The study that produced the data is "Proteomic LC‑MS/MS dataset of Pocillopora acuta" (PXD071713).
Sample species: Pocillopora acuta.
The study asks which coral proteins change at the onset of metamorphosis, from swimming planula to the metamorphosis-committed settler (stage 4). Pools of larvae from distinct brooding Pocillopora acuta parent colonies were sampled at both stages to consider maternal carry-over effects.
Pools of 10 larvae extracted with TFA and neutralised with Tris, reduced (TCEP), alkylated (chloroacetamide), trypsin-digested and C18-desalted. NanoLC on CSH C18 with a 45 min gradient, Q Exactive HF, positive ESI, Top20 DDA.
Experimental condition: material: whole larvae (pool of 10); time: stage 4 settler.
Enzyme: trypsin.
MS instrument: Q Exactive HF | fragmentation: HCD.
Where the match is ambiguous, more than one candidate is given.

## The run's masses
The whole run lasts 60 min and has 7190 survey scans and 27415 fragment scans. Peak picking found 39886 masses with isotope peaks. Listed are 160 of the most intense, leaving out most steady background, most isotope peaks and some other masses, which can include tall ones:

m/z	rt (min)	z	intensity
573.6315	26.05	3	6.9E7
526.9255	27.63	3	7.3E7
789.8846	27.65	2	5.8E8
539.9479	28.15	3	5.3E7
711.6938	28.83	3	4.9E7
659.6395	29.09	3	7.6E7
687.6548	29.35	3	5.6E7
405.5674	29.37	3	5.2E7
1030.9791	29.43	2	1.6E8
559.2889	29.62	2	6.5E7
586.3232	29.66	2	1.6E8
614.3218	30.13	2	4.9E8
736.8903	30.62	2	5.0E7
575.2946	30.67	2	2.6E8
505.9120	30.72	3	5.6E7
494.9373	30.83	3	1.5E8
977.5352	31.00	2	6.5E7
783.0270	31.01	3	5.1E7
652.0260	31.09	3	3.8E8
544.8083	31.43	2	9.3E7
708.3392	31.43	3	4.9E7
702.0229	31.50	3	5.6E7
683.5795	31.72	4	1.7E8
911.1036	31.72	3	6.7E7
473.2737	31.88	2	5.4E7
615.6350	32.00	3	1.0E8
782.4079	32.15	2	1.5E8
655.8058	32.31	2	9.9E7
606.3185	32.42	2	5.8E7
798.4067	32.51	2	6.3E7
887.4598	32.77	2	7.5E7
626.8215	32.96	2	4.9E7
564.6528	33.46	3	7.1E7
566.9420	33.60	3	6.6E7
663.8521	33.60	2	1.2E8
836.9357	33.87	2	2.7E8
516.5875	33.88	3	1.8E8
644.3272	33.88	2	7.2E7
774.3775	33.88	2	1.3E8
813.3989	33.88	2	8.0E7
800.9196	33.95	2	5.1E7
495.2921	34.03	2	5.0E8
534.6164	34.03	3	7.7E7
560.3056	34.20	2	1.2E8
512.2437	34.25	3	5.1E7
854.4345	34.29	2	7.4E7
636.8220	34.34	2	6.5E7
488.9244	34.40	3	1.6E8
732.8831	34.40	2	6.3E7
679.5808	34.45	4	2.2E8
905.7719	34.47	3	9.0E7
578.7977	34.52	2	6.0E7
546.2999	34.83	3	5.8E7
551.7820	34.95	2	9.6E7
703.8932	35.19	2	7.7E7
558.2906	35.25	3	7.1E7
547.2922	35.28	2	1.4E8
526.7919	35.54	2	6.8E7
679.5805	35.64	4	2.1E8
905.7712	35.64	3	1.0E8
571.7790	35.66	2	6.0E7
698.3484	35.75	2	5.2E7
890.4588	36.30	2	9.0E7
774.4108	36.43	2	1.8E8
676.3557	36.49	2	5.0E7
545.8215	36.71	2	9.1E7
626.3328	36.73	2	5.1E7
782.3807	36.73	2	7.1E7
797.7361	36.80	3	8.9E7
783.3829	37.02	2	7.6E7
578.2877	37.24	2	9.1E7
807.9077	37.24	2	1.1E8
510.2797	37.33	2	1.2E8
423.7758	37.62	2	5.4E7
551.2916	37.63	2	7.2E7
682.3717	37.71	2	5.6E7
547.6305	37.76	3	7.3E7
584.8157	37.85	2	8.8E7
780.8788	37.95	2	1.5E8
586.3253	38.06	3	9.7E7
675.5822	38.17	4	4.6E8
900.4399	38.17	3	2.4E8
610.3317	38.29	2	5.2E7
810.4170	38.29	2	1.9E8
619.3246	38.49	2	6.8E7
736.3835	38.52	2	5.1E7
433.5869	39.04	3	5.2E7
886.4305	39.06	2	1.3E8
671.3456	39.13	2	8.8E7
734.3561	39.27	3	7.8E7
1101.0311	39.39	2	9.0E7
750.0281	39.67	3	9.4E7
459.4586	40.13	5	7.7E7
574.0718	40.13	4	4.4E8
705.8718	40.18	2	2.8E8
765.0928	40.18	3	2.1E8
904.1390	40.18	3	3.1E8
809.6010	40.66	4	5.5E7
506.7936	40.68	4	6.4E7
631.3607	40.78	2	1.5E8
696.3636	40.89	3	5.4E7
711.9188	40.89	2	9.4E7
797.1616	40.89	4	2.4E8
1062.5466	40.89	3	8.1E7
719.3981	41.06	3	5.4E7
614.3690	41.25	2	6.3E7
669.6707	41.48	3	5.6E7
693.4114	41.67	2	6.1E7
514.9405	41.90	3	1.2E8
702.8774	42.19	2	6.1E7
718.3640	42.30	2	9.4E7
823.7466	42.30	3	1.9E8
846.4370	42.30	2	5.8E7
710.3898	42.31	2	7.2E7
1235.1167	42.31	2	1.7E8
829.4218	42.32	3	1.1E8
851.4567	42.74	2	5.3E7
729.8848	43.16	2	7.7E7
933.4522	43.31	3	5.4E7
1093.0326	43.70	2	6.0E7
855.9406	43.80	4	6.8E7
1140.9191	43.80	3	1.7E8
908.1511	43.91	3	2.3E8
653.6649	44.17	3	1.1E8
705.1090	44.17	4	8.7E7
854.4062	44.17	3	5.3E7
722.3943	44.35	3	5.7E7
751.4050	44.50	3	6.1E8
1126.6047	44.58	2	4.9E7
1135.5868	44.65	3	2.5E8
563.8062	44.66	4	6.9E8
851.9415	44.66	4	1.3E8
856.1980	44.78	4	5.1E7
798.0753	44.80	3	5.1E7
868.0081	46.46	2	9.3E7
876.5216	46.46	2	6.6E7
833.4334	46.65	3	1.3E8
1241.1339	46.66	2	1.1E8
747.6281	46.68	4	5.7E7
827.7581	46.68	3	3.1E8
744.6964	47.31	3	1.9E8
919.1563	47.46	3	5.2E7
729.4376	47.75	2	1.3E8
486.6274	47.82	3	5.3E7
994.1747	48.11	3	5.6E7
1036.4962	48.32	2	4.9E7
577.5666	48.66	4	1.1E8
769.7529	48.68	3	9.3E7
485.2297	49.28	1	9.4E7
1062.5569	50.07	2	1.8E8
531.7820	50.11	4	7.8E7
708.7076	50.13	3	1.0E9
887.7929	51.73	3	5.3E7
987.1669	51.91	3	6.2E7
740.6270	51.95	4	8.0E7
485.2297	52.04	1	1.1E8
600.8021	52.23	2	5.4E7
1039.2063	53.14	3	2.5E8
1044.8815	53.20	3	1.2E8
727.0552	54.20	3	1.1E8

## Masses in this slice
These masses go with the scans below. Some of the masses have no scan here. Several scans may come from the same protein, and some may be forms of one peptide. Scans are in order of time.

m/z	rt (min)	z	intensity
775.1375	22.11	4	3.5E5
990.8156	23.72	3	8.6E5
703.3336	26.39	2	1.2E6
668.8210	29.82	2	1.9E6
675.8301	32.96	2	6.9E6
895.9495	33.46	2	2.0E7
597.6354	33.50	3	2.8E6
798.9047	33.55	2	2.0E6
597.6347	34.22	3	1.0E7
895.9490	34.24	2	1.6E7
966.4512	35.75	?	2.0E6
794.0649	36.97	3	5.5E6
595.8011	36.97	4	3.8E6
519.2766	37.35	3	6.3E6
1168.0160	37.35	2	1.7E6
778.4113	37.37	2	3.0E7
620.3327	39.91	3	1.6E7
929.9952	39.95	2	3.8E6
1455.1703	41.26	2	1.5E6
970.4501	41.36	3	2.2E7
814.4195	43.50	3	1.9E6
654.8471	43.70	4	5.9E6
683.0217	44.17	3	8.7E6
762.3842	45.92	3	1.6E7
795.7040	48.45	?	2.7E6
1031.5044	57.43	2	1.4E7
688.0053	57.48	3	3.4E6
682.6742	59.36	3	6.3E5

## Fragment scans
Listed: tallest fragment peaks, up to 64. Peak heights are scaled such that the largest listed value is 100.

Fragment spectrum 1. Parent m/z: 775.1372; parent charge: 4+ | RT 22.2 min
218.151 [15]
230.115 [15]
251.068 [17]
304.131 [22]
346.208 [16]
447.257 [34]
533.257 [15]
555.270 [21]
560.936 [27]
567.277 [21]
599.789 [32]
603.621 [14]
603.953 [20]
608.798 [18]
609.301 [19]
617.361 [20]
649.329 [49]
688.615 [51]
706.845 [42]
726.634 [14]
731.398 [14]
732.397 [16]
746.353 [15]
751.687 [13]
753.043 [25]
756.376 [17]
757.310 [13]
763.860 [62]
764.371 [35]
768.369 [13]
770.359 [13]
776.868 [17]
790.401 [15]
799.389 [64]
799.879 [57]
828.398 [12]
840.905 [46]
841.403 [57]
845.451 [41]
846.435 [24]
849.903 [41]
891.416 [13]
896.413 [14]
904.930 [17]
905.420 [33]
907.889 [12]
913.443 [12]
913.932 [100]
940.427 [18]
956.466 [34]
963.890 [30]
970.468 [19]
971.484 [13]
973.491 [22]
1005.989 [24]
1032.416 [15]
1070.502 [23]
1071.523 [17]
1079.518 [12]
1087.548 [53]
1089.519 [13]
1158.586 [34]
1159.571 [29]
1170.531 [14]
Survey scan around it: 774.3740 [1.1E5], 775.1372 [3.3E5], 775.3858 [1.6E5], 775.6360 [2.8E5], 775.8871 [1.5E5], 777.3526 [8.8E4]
Candidate: KQAEQERQEAVDNATQLANQNNGLTQAK (confidence 99%)
Assignments: 218.151 = y2 | 230.115 = internal TQ | 346.208 = y3 | 447.257 = y4 | 533.257 = b14^3 | 555.270 = b9-H2O^2 | 599.789 = b10^2 | 617.361 = y6 | 649.329 = b11^2 | 706.845 = b12^2 | 731.398 = y7 | 751.687 = b20^3 | 763.860 = b13^2 | 799.389 = b14^2 | 840.905 = b15-H2O^2 | 841.403 = b15-NH3^2 | 845.451 = y8 | 849.903 = b15^2 | 904.930 = b16-H2O^2 | 905.420 = b16-NH3^2 | 913.932 = b16^2 | 956.466 = y9-NH3 | 970.468 = b17^2 | 973.491 = y9 | 1005.989 = b18^2 | 1070.502 = y10-NH3 | 1087.548 = y10 | 1158.586 = y11

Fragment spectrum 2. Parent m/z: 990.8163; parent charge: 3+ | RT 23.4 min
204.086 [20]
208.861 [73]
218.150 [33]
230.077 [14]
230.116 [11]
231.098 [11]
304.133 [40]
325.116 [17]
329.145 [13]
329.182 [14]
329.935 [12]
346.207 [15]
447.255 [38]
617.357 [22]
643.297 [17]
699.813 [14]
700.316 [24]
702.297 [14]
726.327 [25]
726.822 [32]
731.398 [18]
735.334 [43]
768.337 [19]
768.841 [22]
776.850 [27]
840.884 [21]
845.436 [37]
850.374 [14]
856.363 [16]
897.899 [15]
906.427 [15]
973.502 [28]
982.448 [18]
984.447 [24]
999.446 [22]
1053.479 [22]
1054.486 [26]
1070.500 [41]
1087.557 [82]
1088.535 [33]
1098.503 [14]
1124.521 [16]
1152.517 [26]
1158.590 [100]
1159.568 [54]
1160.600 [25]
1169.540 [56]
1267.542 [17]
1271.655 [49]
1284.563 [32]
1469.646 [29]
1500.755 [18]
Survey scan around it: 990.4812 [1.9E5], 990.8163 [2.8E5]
Candidate: QAEQERQEAVDNATQLANQNNGLTQAK picked at isotope +1 (confidence 98%)
Assignments: 218.150 = y2 | 230.077 = internal DN | 329.145 = b3 | 329.182 = y3-NH3 | 346.207 = y3 | 447.255 = y4 | 617.357 = y6 | 699.813 = b12^2 | 700.316 = b12^2+i | 726.327 = b13-H2O^2 | 726.822 = b13-NH3^2 | 731.398 = y7 | 735.334 = b13^2 | 776.850 = b14-H2O^2 | 840.884 = b15-H2O^2 | 845.436 = y8 | 897.899 = b16-NH3^2 | 906.427 = b16^2 | 973.502 = y9 | 999.446 = b8 | 1053.479 = b9-NH3 | 1054.486 = b19-NH3^2 | 1070.500 = b9 | 1087.557 = y10 | 1152.517 = b10-NH3 | 1158.590 = y11 | 1169.540 = b10 | 1267.542 = b11-NH3 | 1271.655 = y12 | 1284.563 = b11 | 1469.646 = b13 | 1500.755 = y14

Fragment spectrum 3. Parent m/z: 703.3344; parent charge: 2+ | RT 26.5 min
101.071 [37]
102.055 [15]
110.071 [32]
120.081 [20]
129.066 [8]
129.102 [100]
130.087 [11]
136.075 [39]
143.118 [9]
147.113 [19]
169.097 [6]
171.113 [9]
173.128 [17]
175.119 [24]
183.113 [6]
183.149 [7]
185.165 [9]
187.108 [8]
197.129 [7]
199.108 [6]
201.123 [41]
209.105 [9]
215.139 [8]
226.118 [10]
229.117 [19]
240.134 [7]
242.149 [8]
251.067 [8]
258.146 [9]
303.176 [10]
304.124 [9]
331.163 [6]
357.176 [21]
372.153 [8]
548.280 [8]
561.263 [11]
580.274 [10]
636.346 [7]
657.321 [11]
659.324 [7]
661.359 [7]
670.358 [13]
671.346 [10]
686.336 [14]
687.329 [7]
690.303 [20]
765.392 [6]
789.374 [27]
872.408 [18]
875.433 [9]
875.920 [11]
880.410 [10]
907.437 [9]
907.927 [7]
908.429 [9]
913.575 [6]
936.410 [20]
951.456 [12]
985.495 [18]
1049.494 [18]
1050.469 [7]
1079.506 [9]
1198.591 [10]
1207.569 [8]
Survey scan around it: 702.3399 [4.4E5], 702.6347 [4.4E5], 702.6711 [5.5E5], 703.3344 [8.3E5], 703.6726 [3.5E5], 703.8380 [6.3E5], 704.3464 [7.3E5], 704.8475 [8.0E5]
Candidate: DLQLM(ox)VEEEQR (confidence 99%)
Assignments: 101.071 = Imm-Q | 102.055 = Imm-E | 175.119 = y1 | 201.123 = a2 | 229.117 = b2 | 303.176 = y2 | 357.176 = b3 | 561.263 = y4 | 580.274 = y9-H2O^2 | 690.303 = y5 | 789.374 = y6 | 872.408 = y7-CH4SO | 936.410 = y7 | 985.495 = y8-CH4SO | 1049.494 = y8

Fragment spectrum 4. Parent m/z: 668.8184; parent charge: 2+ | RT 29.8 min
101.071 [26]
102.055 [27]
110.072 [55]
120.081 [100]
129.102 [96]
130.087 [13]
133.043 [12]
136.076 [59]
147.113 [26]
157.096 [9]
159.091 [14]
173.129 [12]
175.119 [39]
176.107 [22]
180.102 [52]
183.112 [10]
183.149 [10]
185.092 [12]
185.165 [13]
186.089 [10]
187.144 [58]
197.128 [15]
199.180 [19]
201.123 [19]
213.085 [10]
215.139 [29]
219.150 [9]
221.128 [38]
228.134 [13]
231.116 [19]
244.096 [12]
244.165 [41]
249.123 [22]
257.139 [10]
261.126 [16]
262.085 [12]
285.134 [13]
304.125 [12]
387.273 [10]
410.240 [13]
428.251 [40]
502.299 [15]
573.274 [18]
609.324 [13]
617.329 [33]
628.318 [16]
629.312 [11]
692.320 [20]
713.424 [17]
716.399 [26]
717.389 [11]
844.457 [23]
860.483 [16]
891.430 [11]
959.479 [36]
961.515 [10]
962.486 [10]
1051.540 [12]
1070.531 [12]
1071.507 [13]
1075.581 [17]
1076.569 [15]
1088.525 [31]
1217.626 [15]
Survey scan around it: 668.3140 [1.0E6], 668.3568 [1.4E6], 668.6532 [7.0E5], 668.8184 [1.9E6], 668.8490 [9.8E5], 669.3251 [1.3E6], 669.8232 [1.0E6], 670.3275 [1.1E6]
Candidate: FTEDQVDDVLR (confidence 90%)
Assignments: 101.071 = Imm-Q | 102.055 = Imm-E | 120.081 = Imm-F | 175.119 = y1 | 221.128 = a2 | 231.116 = b2-H2O | 249.123 = b2 | 387.273 = y3 | 502.299 = y4 | 617.329 = y5 | 716.399 = y6 | 844.457 = y7 | 959.479 = y8 | 1070.531 = y9-H2O | 1071.507 = y9-NH3 | 1088.525 = y9

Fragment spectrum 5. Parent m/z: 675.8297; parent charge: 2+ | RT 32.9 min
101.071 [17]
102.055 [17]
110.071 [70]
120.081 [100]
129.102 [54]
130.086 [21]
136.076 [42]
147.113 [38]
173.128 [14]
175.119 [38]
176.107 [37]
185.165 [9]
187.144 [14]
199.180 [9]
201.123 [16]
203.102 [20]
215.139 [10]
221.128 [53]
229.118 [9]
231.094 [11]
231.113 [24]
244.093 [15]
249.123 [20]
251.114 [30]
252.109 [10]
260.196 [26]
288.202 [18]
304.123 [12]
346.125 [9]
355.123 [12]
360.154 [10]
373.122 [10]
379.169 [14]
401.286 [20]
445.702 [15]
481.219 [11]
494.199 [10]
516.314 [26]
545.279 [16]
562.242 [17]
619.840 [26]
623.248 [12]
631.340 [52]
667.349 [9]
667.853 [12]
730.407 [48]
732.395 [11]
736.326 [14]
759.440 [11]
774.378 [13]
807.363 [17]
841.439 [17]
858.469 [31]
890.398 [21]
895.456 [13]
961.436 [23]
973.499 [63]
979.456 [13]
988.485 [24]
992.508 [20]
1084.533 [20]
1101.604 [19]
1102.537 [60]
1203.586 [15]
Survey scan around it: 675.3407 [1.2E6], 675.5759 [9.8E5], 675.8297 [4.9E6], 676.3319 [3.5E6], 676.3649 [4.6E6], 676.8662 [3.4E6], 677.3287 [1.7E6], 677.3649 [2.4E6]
Candidate: FTEDQVDDILR (confidence 99%)
Assignments: 101.071 = Imm-Q | 102.055 = Imm-E | 120.081 = Imm-F | 175.119 = y1 | 201.123 = internal DI-CO | 221.128 = a2 | 229.118 = internal DI | 231.113 = b2-H2O | 244.093 = internal DQ | 249.123 = b2 | 288.202 = y2 | 346.125 = internal TED | 360.154 = b3-H2O | 401.286 = y3 | 516.314 = y4 | 631.340 = y5 | 730.407 = y6 | 841.439 = y7-NH3 | 858.469 = y7 | 973.499 = y8 | 1084.533 = y9-H2O | 1102.537 = y9 | 1203.586 = y10

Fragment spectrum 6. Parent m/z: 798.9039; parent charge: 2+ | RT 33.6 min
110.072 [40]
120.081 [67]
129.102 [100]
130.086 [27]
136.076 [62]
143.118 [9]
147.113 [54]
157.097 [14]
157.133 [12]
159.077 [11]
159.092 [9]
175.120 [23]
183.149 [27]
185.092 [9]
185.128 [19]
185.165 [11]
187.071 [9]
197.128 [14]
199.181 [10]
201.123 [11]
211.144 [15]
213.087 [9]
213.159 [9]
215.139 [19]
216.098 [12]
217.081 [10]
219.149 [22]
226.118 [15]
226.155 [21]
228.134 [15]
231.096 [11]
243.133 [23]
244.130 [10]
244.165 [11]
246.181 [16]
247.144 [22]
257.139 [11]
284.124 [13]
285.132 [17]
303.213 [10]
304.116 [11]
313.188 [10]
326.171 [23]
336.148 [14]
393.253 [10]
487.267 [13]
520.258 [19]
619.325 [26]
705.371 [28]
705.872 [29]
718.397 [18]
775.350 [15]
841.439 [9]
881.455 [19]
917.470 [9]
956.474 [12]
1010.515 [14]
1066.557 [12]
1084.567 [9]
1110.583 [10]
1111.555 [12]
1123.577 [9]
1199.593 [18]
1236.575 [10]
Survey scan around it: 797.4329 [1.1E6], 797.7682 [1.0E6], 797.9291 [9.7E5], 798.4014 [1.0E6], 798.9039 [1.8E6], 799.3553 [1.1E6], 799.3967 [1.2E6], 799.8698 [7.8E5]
Candidate: DAPIDKDGYLDFVK picked at isotope +1 (confidence 99%)
Assignments: 120.081 = Imm-F | 129.102 = y1-H2O | 130.086 = y1-NH3 | 136.076 = Imm-Y | 147.113 = y1 | 159.077 = a2 | 187.071 = b2 | 246.181 = y2 | 284.124 = b3 | 326.171 = internal PID | 393.253 = y3 | 705.371 = y12^2 | 705.872 = y12^2+i | 841.439 = y7 | 956.474 = y8 | 1066.557 = y9-H2O | 1084.567 = y9 | 1199.593 = y10

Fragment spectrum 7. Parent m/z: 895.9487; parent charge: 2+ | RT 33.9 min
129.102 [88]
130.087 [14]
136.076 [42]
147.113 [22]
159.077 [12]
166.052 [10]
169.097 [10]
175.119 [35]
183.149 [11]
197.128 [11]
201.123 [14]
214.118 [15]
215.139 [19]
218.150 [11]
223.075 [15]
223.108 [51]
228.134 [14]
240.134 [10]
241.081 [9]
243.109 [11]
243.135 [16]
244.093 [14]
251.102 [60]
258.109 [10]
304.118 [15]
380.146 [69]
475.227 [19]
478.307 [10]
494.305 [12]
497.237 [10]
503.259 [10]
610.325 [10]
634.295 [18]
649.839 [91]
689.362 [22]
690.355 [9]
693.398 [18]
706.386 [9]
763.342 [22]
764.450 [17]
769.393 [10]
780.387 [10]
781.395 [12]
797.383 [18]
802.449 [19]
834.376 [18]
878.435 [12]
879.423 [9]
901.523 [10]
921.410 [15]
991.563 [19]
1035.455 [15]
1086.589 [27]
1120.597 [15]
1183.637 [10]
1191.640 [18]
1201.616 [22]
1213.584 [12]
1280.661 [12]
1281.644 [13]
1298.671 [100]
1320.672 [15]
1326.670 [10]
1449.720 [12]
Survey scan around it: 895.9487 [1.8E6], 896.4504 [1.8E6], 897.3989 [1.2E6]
Candidate: VNQEEAENLAAQYLAK (confidence 99%)
Assignments: 129.102 = y1-H2O | 130.087 = y1-NH3 | 136.076 = Imm-Y | 147.113 = y1 | 201.123 = y2-NH3 | 214.118 = b2 | 218.150 = y2 | 494.305 = y4 | 693.398 = y6 | 780.387 = y14-H2O^2 | 991.563 = y9 | 1120.597 = y10 | 1191.640 = y11 | 1320.672 = y12 | 1449.720 = y13

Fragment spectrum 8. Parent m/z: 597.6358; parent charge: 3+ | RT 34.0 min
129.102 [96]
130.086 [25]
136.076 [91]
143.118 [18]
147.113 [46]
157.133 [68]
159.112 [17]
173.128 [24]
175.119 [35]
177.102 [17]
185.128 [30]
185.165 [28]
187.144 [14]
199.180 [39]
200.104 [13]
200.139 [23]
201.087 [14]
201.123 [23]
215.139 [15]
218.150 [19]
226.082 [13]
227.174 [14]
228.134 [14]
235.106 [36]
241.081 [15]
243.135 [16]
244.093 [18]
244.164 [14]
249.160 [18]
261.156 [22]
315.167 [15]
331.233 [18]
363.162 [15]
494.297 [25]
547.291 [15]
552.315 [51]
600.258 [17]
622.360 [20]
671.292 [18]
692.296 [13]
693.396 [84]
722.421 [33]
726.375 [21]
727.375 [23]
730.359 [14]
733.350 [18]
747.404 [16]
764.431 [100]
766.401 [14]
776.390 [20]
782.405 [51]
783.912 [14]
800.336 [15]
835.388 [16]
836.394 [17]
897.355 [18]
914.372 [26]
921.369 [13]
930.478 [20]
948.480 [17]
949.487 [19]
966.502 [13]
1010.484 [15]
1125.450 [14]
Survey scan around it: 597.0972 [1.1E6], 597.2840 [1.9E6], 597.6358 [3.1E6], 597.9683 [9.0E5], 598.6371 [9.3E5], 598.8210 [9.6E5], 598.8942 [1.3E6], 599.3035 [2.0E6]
The same neutral mass as scan 7, at another charge and at about the same time. Shared peaks include that scan's y1, y2, y4 and y6.
Candidate: VNQEEAENLAAQYLAK (confidence 99%)
Assignments: 129.102 = y1-H2O | 130.086 = y1-NH3 | 136.076 = Imm-Y | 147.113 = y1 | 200.139 = y2-H2O | 201.123 = y2-NH3 | 218.150 = y2 | 331.233 = y3 | 494.297 = y4 | 600.258 = b5 | 622.360 = y5 | 671.292 = b6 | 693.396 = y6 | 747.404 = y7-NH3 | 764.431 = y7 | 800.336 = b7 | 897.355 = b8-NH3 | 914.372 = b8

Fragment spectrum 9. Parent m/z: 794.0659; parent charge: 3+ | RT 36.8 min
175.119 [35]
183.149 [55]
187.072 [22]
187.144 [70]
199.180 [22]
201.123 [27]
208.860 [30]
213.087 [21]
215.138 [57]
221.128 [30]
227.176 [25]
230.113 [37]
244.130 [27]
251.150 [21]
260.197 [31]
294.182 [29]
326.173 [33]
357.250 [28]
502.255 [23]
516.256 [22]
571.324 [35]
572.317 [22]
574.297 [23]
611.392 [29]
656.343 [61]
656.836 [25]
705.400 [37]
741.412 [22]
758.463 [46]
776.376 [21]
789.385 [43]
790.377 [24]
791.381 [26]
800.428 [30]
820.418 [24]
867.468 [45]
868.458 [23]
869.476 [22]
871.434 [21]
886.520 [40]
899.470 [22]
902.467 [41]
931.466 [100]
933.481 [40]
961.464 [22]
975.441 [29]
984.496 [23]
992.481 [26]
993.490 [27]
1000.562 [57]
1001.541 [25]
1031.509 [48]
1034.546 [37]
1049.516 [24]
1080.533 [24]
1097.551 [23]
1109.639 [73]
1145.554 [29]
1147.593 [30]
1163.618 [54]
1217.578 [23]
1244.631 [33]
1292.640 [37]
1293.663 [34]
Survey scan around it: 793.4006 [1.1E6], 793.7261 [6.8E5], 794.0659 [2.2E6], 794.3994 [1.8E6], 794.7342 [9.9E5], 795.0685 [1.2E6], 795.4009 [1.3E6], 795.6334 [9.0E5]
Candidate: DAPIDKDGYLEYNQFTHILK (confidence 99%)
Assignments: 187.072 = b2 | 187.144 = y3^2 | 260.197 = y2 | 326.173 = internal PID | 611.392 = y5 | 758.463 = y6 | 869.476 = y7-NH3 | 886.520 = y7 | 975.441 = b9 | 992.481 = y16^2 | 1000.562 = y8 | 1097.551 = y18^2 | 1163.618 = y9 | 1217.578 = b11 | 1292.640 = y10

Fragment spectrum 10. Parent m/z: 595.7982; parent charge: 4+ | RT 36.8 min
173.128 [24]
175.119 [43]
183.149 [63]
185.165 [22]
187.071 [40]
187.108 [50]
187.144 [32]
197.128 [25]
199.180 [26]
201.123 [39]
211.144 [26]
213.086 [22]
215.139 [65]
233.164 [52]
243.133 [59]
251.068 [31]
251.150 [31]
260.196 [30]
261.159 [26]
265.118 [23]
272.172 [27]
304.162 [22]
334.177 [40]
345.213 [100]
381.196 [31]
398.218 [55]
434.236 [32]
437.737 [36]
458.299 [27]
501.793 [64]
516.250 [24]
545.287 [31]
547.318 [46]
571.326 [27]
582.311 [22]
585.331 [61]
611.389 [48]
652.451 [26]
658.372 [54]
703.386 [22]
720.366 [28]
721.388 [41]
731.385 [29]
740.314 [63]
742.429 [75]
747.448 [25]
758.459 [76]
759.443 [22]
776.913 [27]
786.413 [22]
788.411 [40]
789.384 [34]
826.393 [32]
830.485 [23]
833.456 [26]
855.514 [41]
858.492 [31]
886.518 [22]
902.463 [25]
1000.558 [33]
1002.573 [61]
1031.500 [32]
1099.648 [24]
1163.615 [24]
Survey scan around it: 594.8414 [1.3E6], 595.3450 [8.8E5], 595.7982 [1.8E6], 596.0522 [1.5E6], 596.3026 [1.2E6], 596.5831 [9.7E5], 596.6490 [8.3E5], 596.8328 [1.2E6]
Same neutral mass as scan 9, at another charge and at about the same time. The peaks in common include scan 9's b2, y2, y3^2, y5, y6, y7, y8 and y9.
Candidate: DAPIDKDGYLEYNQFTHILK (confidence 90%)
Assignments: 187.071 = b2 | 187.144 = y3^2 | 260.196 = y2 | 582.311 = y9^2 | 611.389 = y5 | 703.386 = y11^2 | 758.459 = y6 | 886.518 = y7 | 1000.558 = y8 | 1163.615 = y9
Probably mixed in: SVFLFHIPTK (2+, m/z 594.84): 187.108 = b2 | 334.177 = b3 | 345.213 = y3 | 458.299 = y4 | 731.385 = b6 | 742.429 = y6 | 855.514 = y7 | 1002.573 = y8

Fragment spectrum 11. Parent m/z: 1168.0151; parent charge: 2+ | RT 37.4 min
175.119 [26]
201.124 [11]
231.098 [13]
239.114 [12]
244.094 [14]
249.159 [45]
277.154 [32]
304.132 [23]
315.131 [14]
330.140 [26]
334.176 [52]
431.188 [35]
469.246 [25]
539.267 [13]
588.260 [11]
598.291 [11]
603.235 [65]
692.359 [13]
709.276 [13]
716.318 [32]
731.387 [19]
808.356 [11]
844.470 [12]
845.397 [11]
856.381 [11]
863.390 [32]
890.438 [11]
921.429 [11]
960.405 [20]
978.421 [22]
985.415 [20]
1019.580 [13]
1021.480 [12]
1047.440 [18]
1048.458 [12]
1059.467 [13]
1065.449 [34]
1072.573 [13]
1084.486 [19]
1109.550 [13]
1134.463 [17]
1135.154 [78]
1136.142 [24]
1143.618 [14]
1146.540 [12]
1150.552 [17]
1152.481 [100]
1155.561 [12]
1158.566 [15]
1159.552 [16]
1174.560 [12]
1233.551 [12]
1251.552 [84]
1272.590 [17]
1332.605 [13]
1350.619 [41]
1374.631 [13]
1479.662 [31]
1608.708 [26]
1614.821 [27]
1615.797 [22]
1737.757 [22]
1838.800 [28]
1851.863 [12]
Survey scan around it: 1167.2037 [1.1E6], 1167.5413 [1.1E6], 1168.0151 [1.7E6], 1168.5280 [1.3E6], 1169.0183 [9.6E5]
Candidate: YLGYTEEEVVSSDFIGDTHSS (confidence 99%)
Assignments: 231.098 = internal TE | 239.114 = internal TH | 249.159 = a2 | 277.154 = b2 | 330.140 = y3 | 334.176 = b3 | 431.188 = y4 | 598.291 = b5 | 603.235 = y6 | 716.318 = y7 | 856.381 = b7 | 863.390 = y8 | 960.405 = y9-H2O | 978.421 = y9 | 985.415 = b8 | 1047.440 = y10-H2O | 1065.449 = y10 | 1084.486 = b9 | 1134.463 = y11-H2O | 1152.481 = y11 | 1233.551 = y12-H2O | 1251.552 = y12 | 1332.605 = y13-H2O | 1350.619 = y13 | 1479.662 = y14 | 1608.708 = y15 | 1737.757 = y16 | 1838.800 = y17

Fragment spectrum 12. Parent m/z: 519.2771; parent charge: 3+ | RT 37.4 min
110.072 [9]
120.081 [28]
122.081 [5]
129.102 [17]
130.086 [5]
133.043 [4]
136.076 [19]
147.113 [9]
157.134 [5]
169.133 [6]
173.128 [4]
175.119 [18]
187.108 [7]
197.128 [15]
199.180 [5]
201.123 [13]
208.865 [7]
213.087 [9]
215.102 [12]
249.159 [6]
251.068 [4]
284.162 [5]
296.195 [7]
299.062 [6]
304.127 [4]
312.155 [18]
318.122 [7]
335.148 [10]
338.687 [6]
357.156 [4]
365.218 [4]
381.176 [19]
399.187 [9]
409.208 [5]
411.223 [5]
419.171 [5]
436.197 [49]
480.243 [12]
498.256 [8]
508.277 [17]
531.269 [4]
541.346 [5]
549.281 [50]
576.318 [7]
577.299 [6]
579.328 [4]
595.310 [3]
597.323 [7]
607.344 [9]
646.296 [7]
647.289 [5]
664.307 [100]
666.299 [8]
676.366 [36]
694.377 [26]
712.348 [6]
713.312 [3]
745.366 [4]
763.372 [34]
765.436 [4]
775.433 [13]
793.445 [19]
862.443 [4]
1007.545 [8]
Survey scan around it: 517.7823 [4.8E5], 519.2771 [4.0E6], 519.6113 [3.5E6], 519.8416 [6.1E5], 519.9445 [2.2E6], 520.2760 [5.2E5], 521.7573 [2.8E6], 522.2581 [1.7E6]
Candidate: VPVPDVSVVDLTC(cam)R (confidence 98%)
Assignments: 133.043 = Imm-C(cam) | 169.133 = a2 | 175.119 = y1 | 187.108 = internal VS | 197.128 = b2 | 213.087 = internal PD | 215.102 = internal DV | 296.195 = b3 | 312.155 = internal VPD | 318.122 = y2-NH3 | 335.148 = y2 | 399.187 = internal PDVS | 409.208 = internal PVPD | 411.223 = internal VPDV | 419.171 = y3-NH3 | 436.197 = y3 | 498.256 = internal PDVSV | 508.277 = b5 | 531.269 = y4-H2O | 549.281 = y4 | 595.310 = internal PVPDVS | 597.323 = internal PDVSVV | 607.344 = b6 | 646.296 = y5-H2O | 664.307 = y5 | 676.366 = b7-H2O | 694.377 = b7 | 745.366 = y6-H2O | 763.372 = y6 | 775.433 = b8-H2O | 793.445 = b8 | 862.443 = y7 | 1007.545 = b10

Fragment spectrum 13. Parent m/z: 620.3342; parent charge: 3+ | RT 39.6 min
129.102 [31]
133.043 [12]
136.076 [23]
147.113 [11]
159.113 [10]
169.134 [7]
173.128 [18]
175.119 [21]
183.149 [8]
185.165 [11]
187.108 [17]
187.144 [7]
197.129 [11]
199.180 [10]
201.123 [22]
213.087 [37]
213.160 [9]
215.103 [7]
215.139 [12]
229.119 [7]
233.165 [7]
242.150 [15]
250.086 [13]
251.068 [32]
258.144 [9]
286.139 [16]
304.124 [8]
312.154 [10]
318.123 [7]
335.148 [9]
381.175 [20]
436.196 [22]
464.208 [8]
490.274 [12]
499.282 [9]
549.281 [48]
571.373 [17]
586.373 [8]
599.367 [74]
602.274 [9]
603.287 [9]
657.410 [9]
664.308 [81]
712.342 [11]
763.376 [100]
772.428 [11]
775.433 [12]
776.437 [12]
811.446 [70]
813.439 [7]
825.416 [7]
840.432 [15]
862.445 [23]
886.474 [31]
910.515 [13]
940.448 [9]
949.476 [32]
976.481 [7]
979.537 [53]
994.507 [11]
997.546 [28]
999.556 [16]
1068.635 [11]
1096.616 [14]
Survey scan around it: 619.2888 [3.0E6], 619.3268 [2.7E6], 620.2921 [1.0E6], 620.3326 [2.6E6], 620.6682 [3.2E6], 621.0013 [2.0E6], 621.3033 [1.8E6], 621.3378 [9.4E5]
Against scan 12, this peptide measures about 303.17 Da heavier. Shared peaks include that scan's y1, y2, y3, y4, y5, y6 and y7. Shifted by that mass: that scan's b3 to 599.367 (b5 here), b5 to 811.446 (b7 here), b6 to 910.515 (b8 here), b7 to 997.546 (b9 here), b8 to 1096.616 (b10 here).
Candidate: FRVPVPDVSVVDLTC(cam)R (confidence 99%)
Assignments: 133.043 = Imm-C(cam) | 159.113 = internal VS-CO | 169.134 = internal VP-CO | 175.119 = y1 | 187.108 = internal VS | 187.144 = internal LT-CO | 197.129 = internal VP | 201.123 = internal DL-CO | 213.087 = internal PD | 215.103 = internal DV | 215.139 = internal LT | 229.119 = internal DL | 312.154 = internal VPD | 318.123 = y2-NH3 | 335.148 = y2 | 436.196 = y3 | 490.274 = b9-H2O^2 | 499.282 = b9^2 | 549.281 = y4 | 571.373 = a5 | 599.367 = b5 | 664.308 = y5 | 763.376 = y6 | 811.446 = b7 | 862.445 = y7 | 910.515 = b8 | 949.476 = y8 | 979.537 = b9-H2O | 997.546 = b9 | 1096.616 = b10

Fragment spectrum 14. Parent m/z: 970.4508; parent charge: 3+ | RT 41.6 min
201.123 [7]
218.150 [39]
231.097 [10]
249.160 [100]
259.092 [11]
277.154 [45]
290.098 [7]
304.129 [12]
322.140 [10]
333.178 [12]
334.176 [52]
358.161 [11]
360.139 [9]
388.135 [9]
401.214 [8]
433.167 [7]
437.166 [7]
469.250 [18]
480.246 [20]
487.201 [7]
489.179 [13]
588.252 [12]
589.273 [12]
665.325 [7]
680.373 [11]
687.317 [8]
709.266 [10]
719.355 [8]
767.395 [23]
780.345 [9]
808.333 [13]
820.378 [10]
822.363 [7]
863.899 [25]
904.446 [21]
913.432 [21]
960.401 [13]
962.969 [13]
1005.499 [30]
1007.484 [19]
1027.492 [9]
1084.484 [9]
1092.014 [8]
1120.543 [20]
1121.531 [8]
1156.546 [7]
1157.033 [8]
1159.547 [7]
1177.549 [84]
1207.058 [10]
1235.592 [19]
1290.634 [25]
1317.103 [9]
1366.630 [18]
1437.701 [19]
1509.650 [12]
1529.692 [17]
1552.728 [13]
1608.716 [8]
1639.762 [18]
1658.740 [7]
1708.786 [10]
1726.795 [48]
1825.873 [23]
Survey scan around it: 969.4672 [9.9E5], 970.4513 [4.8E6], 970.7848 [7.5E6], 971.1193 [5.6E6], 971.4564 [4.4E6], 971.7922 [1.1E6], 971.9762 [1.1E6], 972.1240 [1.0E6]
Compared with scan 11, this peptide measures about 574.31 Da heavier. Recurring here: scan 11's b2, b3 and b9. Moved by the same mass: scan 11's y3 to 904.446 (y8 here), y4 to 1005.499 (y9 here), y6 to 1177.549 (y11 here), y7 to 1290.634 (y12 here), y8 to 1437.701 (y13 here).
Candidate: YLGYTEEEVVSSDFIGDTHSSIFDAK (confidence 99%)
Assignments: 201.123 = y2-NH3 | 218.150 = y2 | 231.097 = internal TE | 249.160 = a2 | 259.092 = internal EE | 277.154 = b2 | 290.098 = internal SSD | 304.129 = internal GYT-H2O | 322.140 = internal GYT | 333.178 = y3 | 334.176 = b3 | 358.161 = internal EEV | 360.139 = internal TEE | 388.135 = internal EEE | 437.166 = internal SSDF | 480.246 = y4 | 487.201 = internal EEEV | 589.273 = y11^2 | 719.355 = y13^2 | 767.395 = y7 | 820.378 = y15^2 | 863.899 = y16^2 | 904.446 = y8 | 913.432 = y17^2 | 962.969 = y18^2 | 1005.499 = y9 | 1027.492 = y19^2 | 1084.484 = b9 | 1092.014 = y20^2 | 1159.547 = y11-H2O | 1177.549 = y11 | 1207.058 = y22^2 | 1290.634 = y12 | 1317.103 = y24^2 | 1437.701 = y13 | 1552.728 = y14 | 1639.762 = y15 | 1708.786 = y16-H2O | 1726.795 = y16 | 1825.873 = y17

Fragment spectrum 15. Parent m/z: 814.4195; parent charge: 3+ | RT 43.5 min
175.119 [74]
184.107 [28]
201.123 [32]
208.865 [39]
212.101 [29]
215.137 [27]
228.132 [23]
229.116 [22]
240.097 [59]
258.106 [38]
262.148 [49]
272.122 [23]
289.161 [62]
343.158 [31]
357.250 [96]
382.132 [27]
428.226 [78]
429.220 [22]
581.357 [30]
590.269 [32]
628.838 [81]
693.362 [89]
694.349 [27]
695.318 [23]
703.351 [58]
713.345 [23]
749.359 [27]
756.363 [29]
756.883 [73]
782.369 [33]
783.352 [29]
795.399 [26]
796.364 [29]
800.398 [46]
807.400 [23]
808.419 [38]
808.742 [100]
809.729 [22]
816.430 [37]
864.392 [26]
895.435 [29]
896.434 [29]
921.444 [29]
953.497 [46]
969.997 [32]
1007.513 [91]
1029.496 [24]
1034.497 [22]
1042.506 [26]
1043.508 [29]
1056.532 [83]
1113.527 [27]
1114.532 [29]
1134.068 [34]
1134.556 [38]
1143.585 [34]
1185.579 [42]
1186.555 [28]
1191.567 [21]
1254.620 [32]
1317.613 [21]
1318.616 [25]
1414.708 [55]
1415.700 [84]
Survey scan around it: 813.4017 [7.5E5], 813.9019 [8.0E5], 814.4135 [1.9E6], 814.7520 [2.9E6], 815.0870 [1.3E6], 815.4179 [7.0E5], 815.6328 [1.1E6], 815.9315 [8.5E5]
Candidate: RVGDIASELDELRNQLEQAER (confidence 90%)
Assignments: 175.119 = y1 | 272.122 = internal VGD | 428.226 = b4 | 628.838 = y10^2 | 693.362 = y11^2 | 808.419 = precursor-H2O^3 | 808.742 = precursor-NH3^3 | 969.997 = b17^2 | 1007.513 = y17^2 | 1056.532 = b10 | 1134.068 = b20^2 | 1134.556 = y20-NH3^2 | 1143.585 = y9 | 1185.579 = b11

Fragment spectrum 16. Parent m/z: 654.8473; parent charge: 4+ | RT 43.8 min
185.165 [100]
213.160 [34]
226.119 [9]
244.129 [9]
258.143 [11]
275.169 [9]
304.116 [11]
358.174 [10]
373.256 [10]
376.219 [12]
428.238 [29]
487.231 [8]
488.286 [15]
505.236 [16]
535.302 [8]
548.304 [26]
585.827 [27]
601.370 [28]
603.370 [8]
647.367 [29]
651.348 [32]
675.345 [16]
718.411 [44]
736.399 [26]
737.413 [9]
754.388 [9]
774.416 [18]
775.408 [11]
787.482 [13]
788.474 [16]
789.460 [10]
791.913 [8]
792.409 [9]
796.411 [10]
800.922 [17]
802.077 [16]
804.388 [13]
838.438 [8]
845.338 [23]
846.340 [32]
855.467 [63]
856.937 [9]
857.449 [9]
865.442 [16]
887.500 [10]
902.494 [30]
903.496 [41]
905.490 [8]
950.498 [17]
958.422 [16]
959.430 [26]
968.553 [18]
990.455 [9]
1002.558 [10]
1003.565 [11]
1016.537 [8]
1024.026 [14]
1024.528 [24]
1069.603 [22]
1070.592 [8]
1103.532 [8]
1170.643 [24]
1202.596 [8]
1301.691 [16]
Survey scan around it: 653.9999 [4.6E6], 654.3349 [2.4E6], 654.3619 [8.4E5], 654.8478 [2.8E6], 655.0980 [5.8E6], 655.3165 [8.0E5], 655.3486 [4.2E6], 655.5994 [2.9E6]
Candidate: VLNDKFGIEEGLMTTIHAVTATQK (confidence 99%)
Assignments: 185.165 = a2 | 213.160 = b2 | 244.129 = internal DK | 258.143 = y2-NH3 | 275.169 = y2 | 358.174 = internal NDK | 376.219 = y3 | 428.238 = y8^2 | 535.302 = y10^2 | 548.304 = y5 | 585.827 = y11^2 | 647.367 = y6 | 651.348 = y12^2 | 718.411 = y7 | 736.399 = y14^2 | 774.416 = b7 | 791.913 = y15-H2O^2 | 792.409 = y15-NH3^2 | 800.922 = y15^2 | 802.077 = y22^3 | 838.438 = y8-NH3 | 855.467 = y8 | 856.937 = y16-NH3^2 | 865.442 = y16^2 | 887.500 = b8 | 950.498 = y18^2 | 968.553 = y9 | 1016.537 = b9 | 1024.026 = y19^2 | 1024.528 = y19^2+i | 1069.603 = y10 | 1170.643 = y11 | 1202.596 = b11 | 1301.691 = y12
Probably mixed in: GHYTEGAELVDSVLDVVR (3+, m/z 653.66): 373.256 = y3 | 488.286 = y4 | 601.370 = y5 | 845.338 = b8 | 902.494 = y8 | 958.422 = b9

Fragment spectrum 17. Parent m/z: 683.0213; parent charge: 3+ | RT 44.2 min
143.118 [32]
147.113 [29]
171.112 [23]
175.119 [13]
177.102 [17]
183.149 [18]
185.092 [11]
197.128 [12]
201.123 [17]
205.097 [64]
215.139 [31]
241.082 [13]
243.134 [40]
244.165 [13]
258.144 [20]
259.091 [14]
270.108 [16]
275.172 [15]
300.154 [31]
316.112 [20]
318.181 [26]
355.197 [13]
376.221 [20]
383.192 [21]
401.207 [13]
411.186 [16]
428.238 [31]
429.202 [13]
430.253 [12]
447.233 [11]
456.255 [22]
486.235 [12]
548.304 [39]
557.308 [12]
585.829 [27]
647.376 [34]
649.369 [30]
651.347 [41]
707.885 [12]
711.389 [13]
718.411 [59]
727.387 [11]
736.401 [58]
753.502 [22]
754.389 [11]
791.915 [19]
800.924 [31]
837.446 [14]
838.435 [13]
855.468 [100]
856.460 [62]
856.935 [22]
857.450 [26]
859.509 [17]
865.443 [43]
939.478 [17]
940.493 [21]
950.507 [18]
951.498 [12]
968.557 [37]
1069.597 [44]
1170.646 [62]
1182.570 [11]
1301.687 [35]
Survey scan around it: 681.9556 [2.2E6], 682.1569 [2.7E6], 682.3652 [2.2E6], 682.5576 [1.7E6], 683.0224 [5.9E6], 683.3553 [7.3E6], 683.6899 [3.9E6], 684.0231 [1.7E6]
Relative to scan 16, this peptide measures about 569.32 Da lighter. The peaks in common include scan 16's y10, y11, y11^2, y12, y12^2, y14^2, y15^2 and y16^2. Shifted by that mass: that scan's b7 to 205.097 (b2 here), b8 to 318.181 (b3 here).
Candidate: FGIEEGLMTTIHAVTATQK (confidence 99%)
Assignments: 143.118 = internal GI-CO | 147.113 = y1 | 171.112 = internal GI | 177.102 = a2 | 197.128 = internal TI-H2O | 201.123 = internal VT | 205.097 = b2 | 215.139 = internal TI | 241.082 = internal EE-H2O | 243.134 = internal IE | 258.144 = y2-NH3 | 259.091 = internal EE | 275.172 = y2 | 300.154 = internal GIE | 316.112 = internal EEG | 318.181 = b3 | 376.221 = y3 | 428.238 = y8^2 | 548.304 = y5 | 585.829 = y11^2 | 647.376 = y6 | 651.347 = y12^2 | 707.885 = y13^2 | 718.411 = y7 | 727.387 = y14-H2O^2 | 736.401 = y14^2 | 800.924 = y15^2 | 838.435 = y8-NH3 | 855.468 = y8 | 856.935 = y16-NH3^2 | 865.443 = y16^2 | 968.557 = y9 | 1069.597 = y10 | 1170.646 = y11 | 1301.687 = y12

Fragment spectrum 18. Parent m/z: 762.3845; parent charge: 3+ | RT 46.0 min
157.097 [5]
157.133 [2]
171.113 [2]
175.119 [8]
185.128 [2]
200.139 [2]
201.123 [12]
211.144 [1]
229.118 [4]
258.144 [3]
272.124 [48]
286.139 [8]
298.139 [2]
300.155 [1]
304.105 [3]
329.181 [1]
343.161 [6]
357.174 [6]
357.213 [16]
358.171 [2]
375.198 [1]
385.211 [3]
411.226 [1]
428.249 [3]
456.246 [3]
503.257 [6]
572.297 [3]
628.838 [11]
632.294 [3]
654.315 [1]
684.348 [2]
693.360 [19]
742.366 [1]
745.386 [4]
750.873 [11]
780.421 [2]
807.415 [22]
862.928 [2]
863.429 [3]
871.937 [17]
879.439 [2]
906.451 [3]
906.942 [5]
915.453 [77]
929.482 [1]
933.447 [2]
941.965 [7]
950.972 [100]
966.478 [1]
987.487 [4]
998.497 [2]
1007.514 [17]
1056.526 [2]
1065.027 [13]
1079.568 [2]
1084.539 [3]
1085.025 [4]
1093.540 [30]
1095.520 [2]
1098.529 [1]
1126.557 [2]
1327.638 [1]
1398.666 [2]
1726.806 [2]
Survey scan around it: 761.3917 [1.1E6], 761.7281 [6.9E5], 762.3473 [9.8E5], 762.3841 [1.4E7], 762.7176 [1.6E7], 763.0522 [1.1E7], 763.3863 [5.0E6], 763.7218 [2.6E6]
Against scan 15, the neutral mass is about 156.10 Da lighter. Shared peaks include that scan's y1, y10^2, y11^2 and y17^2. Moved by the same mass: that scan's b4 to 272.124 (b3 here), y9 to 987.487 (y8 here).
Candidate: VGDIASELDELRNQLEQAER (confidence 99%)
Assignments: 157.097 = b2 | 157.133 = internal IA-CO | 175.119 = y1 | 185.128 = internal IA | 201.123 = internal DI-CO | 229.118 = internal DI | 272.124 = b3 | 286.139 = internal GDI | 300.155 = internal DIA | 357.213 = a4 | 358.171 = y3-NH3 | 375.198 = y3 | 385.211 = b4 | 428.249 = a5 | 456.246 = b5 | 503.257 = y4 | 572.297 = y9^2 | 628.838 = y10^2 | 632.294 = y5 | 654.315 = b7-H2O | 693.360 = y11^2 | 742.366 = y12-NH3^2 | 745.386 = y6 | 750.873 = y12^2 | 807.415 = y13^2 | 862.928 = y14-H2O^2 | 863.429 = y14-NH3^2 | 871.937 = y14^2 | 906.451 = y15-H2O^2 | 906.942 = y15-NH3^2 | 915.453 = y15^2 | 941.965 = y16-H2O^2 | 950.972 = y16^2 | 987.487 = y8 | 1007.514 = y17^2 | 1065.027 = y18^2 | 1084.539 = y19-H2O^2 | 1085.025 = y19-NH3^2 | 1093.540 = y19^2 | 1126.557 = y9-NH3

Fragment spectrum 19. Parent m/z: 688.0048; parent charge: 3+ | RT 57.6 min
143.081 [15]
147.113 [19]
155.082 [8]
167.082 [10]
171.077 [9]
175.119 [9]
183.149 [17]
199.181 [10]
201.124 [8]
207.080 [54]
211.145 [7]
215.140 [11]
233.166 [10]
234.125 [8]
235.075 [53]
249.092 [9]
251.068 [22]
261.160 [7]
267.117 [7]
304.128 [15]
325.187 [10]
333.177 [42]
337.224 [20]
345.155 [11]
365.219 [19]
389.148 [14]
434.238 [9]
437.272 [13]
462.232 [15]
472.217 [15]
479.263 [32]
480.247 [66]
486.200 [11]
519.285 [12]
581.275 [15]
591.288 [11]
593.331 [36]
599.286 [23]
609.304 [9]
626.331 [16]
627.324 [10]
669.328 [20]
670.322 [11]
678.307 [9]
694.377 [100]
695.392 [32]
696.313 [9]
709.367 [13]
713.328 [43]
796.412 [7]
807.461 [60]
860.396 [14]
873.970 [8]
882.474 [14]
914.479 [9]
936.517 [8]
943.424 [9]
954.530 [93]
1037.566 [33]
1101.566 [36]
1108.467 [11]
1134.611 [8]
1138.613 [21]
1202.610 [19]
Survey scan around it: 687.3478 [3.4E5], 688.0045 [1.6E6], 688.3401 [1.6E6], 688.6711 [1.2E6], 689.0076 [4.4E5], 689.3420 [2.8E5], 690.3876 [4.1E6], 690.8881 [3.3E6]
Candidate: M(ox)SPGPINFTM(ox)FLTLFGEK (confidence 99%)
Assignments: 147.113 = y1 | 155.082 = internal PG | 171.077 = b2-CH4SO | 183.149 = internal PI-CO | 207.080 = a2 | 211.145 = internal PI | 215.140 = internal LT | 233.166 = internal FL-CO | 235.075 = b2 | 249.092 = internal TM(ox) | 261.160 = internal FL | 325.187 = internal PIN | 333.177 = y3 | 365.219 = internal PGPI | 389.148 = b4 | 462.232 = y4-H2O | 479.263 = internal PGPIN | 480.247 = y4 | 486.200 = b5 | 581.275 = b6-H2O | 593.331 = y5 | 599.286 = b6 | 626.331 = internal PGPINF | 694.377 = y6 | 713.328 = b7 | 807.461 = y7 | 860.396 = b8 | 882.474 = y16-CH4SO^2 | 914.479 = y16^2 | 936.517 = y8-H2O | 954.530 = y8 | 1037.566 = y9-CH4SO | 1101.566 = y9 | 1138.613 = y10-CH4SO | 1202.610 = y10

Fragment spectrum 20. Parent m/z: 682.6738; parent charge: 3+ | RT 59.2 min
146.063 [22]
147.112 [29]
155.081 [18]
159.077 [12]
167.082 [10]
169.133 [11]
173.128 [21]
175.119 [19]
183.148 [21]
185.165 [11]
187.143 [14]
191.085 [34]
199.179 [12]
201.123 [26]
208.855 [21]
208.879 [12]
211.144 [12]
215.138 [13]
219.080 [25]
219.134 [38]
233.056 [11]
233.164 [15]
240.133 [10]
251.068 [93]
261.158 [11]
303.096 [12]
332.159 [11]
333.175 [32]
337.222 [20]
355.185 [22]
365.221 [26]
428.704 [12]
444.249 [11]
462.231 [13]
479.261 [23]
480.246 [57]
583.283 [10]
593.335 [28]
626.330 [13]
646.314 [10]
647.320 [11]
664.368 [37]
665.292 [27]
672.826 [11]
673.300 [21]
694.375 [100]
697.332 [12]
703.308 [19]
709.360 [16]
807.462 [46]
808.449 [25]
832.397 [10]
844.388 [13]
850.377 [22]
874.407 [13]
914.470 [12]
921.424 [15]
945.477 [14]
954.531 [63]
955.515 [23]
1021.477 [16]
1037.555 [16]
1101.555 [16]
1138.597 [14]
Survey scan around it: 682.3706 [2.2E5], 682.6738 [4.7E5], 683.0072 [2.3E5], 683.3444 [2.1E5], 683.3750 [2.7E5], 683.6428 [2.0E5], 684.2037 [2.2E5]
Relative to scan 19, the neutral mass is about 15.99 Da lighter. Shared peaks include that scan's y3, y4, y5, y6, y7, y8, y9 and y16^2. Moved by the same mass: that scan's b2 to 219.080, b6 to 583.283, b7 to 697.332, b8 to 844.388.
Candidate: MSPGPINFTM(ox)FLTLFGEK (confidence 99%)
Assignments: 147.112 = y1 | 191.085 = a2 | 219.080 = b2 | 333.175 = y3 | 365.221 = internal PGPI | 462.231 = y4-H2O | 479.261 = internal PGPIN | 480.246 = y4 | 583.283 = b6 | 593.335 = y5 | 626.330 = internal PGPINF | 694.375 = y6 | 697.332 = b7 | 807.462 = y7 | 844.388 = b8 | 914.470 = y16^2 | 954.531 = y8 | 1101.555 = y9

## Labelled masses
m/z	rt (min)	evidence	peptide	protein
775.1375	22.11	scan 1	KQAEQERQEAVDNATQLANQNNGLTQAK	Myosin motor domain-containing protein (A0A3M6UH47)
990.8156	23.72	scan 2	QAEQERQEAVDNATQLANQNNGLTQAK picked at isotope +1	Myosin motor domain-containing protein (A0A3M6UH47)
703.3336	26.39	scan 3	DLQLM(ox)VEEEQR	Myosin motor domain-containing protein (A0A3M6UH47)
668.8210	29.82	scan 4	FTEDQVDDVLR	EF-hand domain-containing protein (A0AAU9XHD3)
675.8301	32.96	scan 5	FTEDQVDDILR	EF-hand domain-containing protein (A0AAU9XHD3)
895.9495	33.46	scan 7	VNQEEAENLAAQYLAK	Myosin motor domain-containing protein (A0A3M6UH47)
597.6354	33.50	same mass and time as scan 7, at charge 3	VNQEEAENLAAQYLAK	Myosin motor domain-containing protein (A0A3M6UH47)
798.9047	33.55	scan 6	DAPIDKDGYLDFVK picked at isotope +1	EF-hand domain-containing protein (A0AAU9XHD3)
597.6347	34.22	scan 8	VNQEEAENLAAQYLAK	Myosin motor domain-containing protein (A0A3M6UH47)
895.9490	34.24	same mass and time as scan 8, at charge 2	VNQEEAENLAAQYLAK	Myosin motor domain-containing protein (A0A3M6UH47)
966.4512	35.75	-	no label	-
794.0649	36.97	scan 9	DAPIDKDGYLEYNQFTHILK	EF-hand domain-containing protein (A0AAU9XHD3)
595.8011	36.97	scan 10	DAPIDKDGYLEYNQFTHILK	EF-hand domain-containing protein (A0AAU9XHD3)
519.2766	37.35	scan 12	VPVPDVSVVDLTC(cam)R	Glyceraldehyde-3-phosphate dehydrogenase (A0AAU9X3G9)
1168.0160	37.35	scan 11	YLGYTEEEVVSSDFIGDTHSS	Glyceraldehyde-3-phosphate dehydrogenase (A0AAU9X3G9)
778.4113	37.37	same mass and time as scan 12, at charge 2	VPVPDVSVVDLTC(cam)R	Glyceraldehyde-3-phosphate dehydrogenase (A0AAU9X3G9)
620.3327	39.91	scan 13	FRVPVPDVSVVDLTC(cam)R	Glyceraldehyde-3-phosphate dehydrogenase (A0AAU9X3G9)
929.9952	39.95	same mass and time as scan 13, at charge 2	FRVPVPDVSVVDLTC(cam)R	Glyceraldehyde-3-phosphate dehydrogenase (A0AAU9X3G9)
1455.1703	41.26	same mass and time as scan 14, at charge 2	YLGYTEEEVVSSDFIGDTHSSIFDAK	Glyceraldehyde-3-phosphate dehydrogenase (A0AAU9X3G9)
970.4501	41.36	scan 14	YLGYTEEEVVSSDFIGDTHSSIFDAK	Glyceraldehyde-3-phosphate dehydrogenase (A0AAU9X3G9)
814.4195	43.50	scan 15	RVGDIASELDELRNQLEQAER	Myosin motor domain-containing protein (A0A3M6UH47)
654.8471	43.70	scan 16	VLNDKFGIEEGLMTTIHAVTATQK	Glyceraldehyde-3-phosphate dehydrogenase (A0AAU9X3G9)
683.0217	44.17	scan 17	FGIEEGLMTTIHAVTATQK	Glyceraldehyde-3-phosphate dehydrogenase (A0AAU9X3G9)
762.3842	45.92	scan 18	VGDIASELDELRNQLEQAER	Myosin motor domain-containing protein (A0A3M6UH47)
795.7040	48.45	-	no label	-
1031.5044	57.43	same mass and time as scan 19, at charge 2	M(ox)SPGPINFTM(ox)FLTLFGEK	EF-hand domain-containing protein (A0AAU9XHD3)
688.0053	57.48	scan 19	M(ox)SPGPINFTM(ox)FLTLFGEK	EF-hand domain-containing protein (A0AAU9XHD3)
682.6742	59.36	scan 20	MSPGPINFTM(ox)FLTLFGEK	EF-hand domain-containing protein (A0AAU9XHD3)

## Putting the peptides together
- Scans 1, 2, 3, 7, 8, 15 and 18: 6 peptides of Myosin motor domain-containing protein (pdam_00004233, A0A3M6UH47, Pocillopora damicornis). These scans cover residues 1638-1648, 1663-1683, 1686-1713 and 1866-1881 of its 1980 residues.
- Scans 4, 5, 6, 9, 10, 19 and 20: 5 peptides of EF-hand domain-containing protein (PMEA_00023583, A0AAU9XHD3, Pocillopora meandrina). These scans cover residues 76-93, 134-164 and 321-345 of its 359 residues.
- Scans 11, 12, 13, 14, 16 and 17: 6 peptides of Glyceraldehyde-3-phosphate dehydrogenase (PMEA_00016227, A0AAU9X3G9, Pocillopora meandrina). These scans cover residues 162-185, 232-247 and 273-298 of its 335 residues.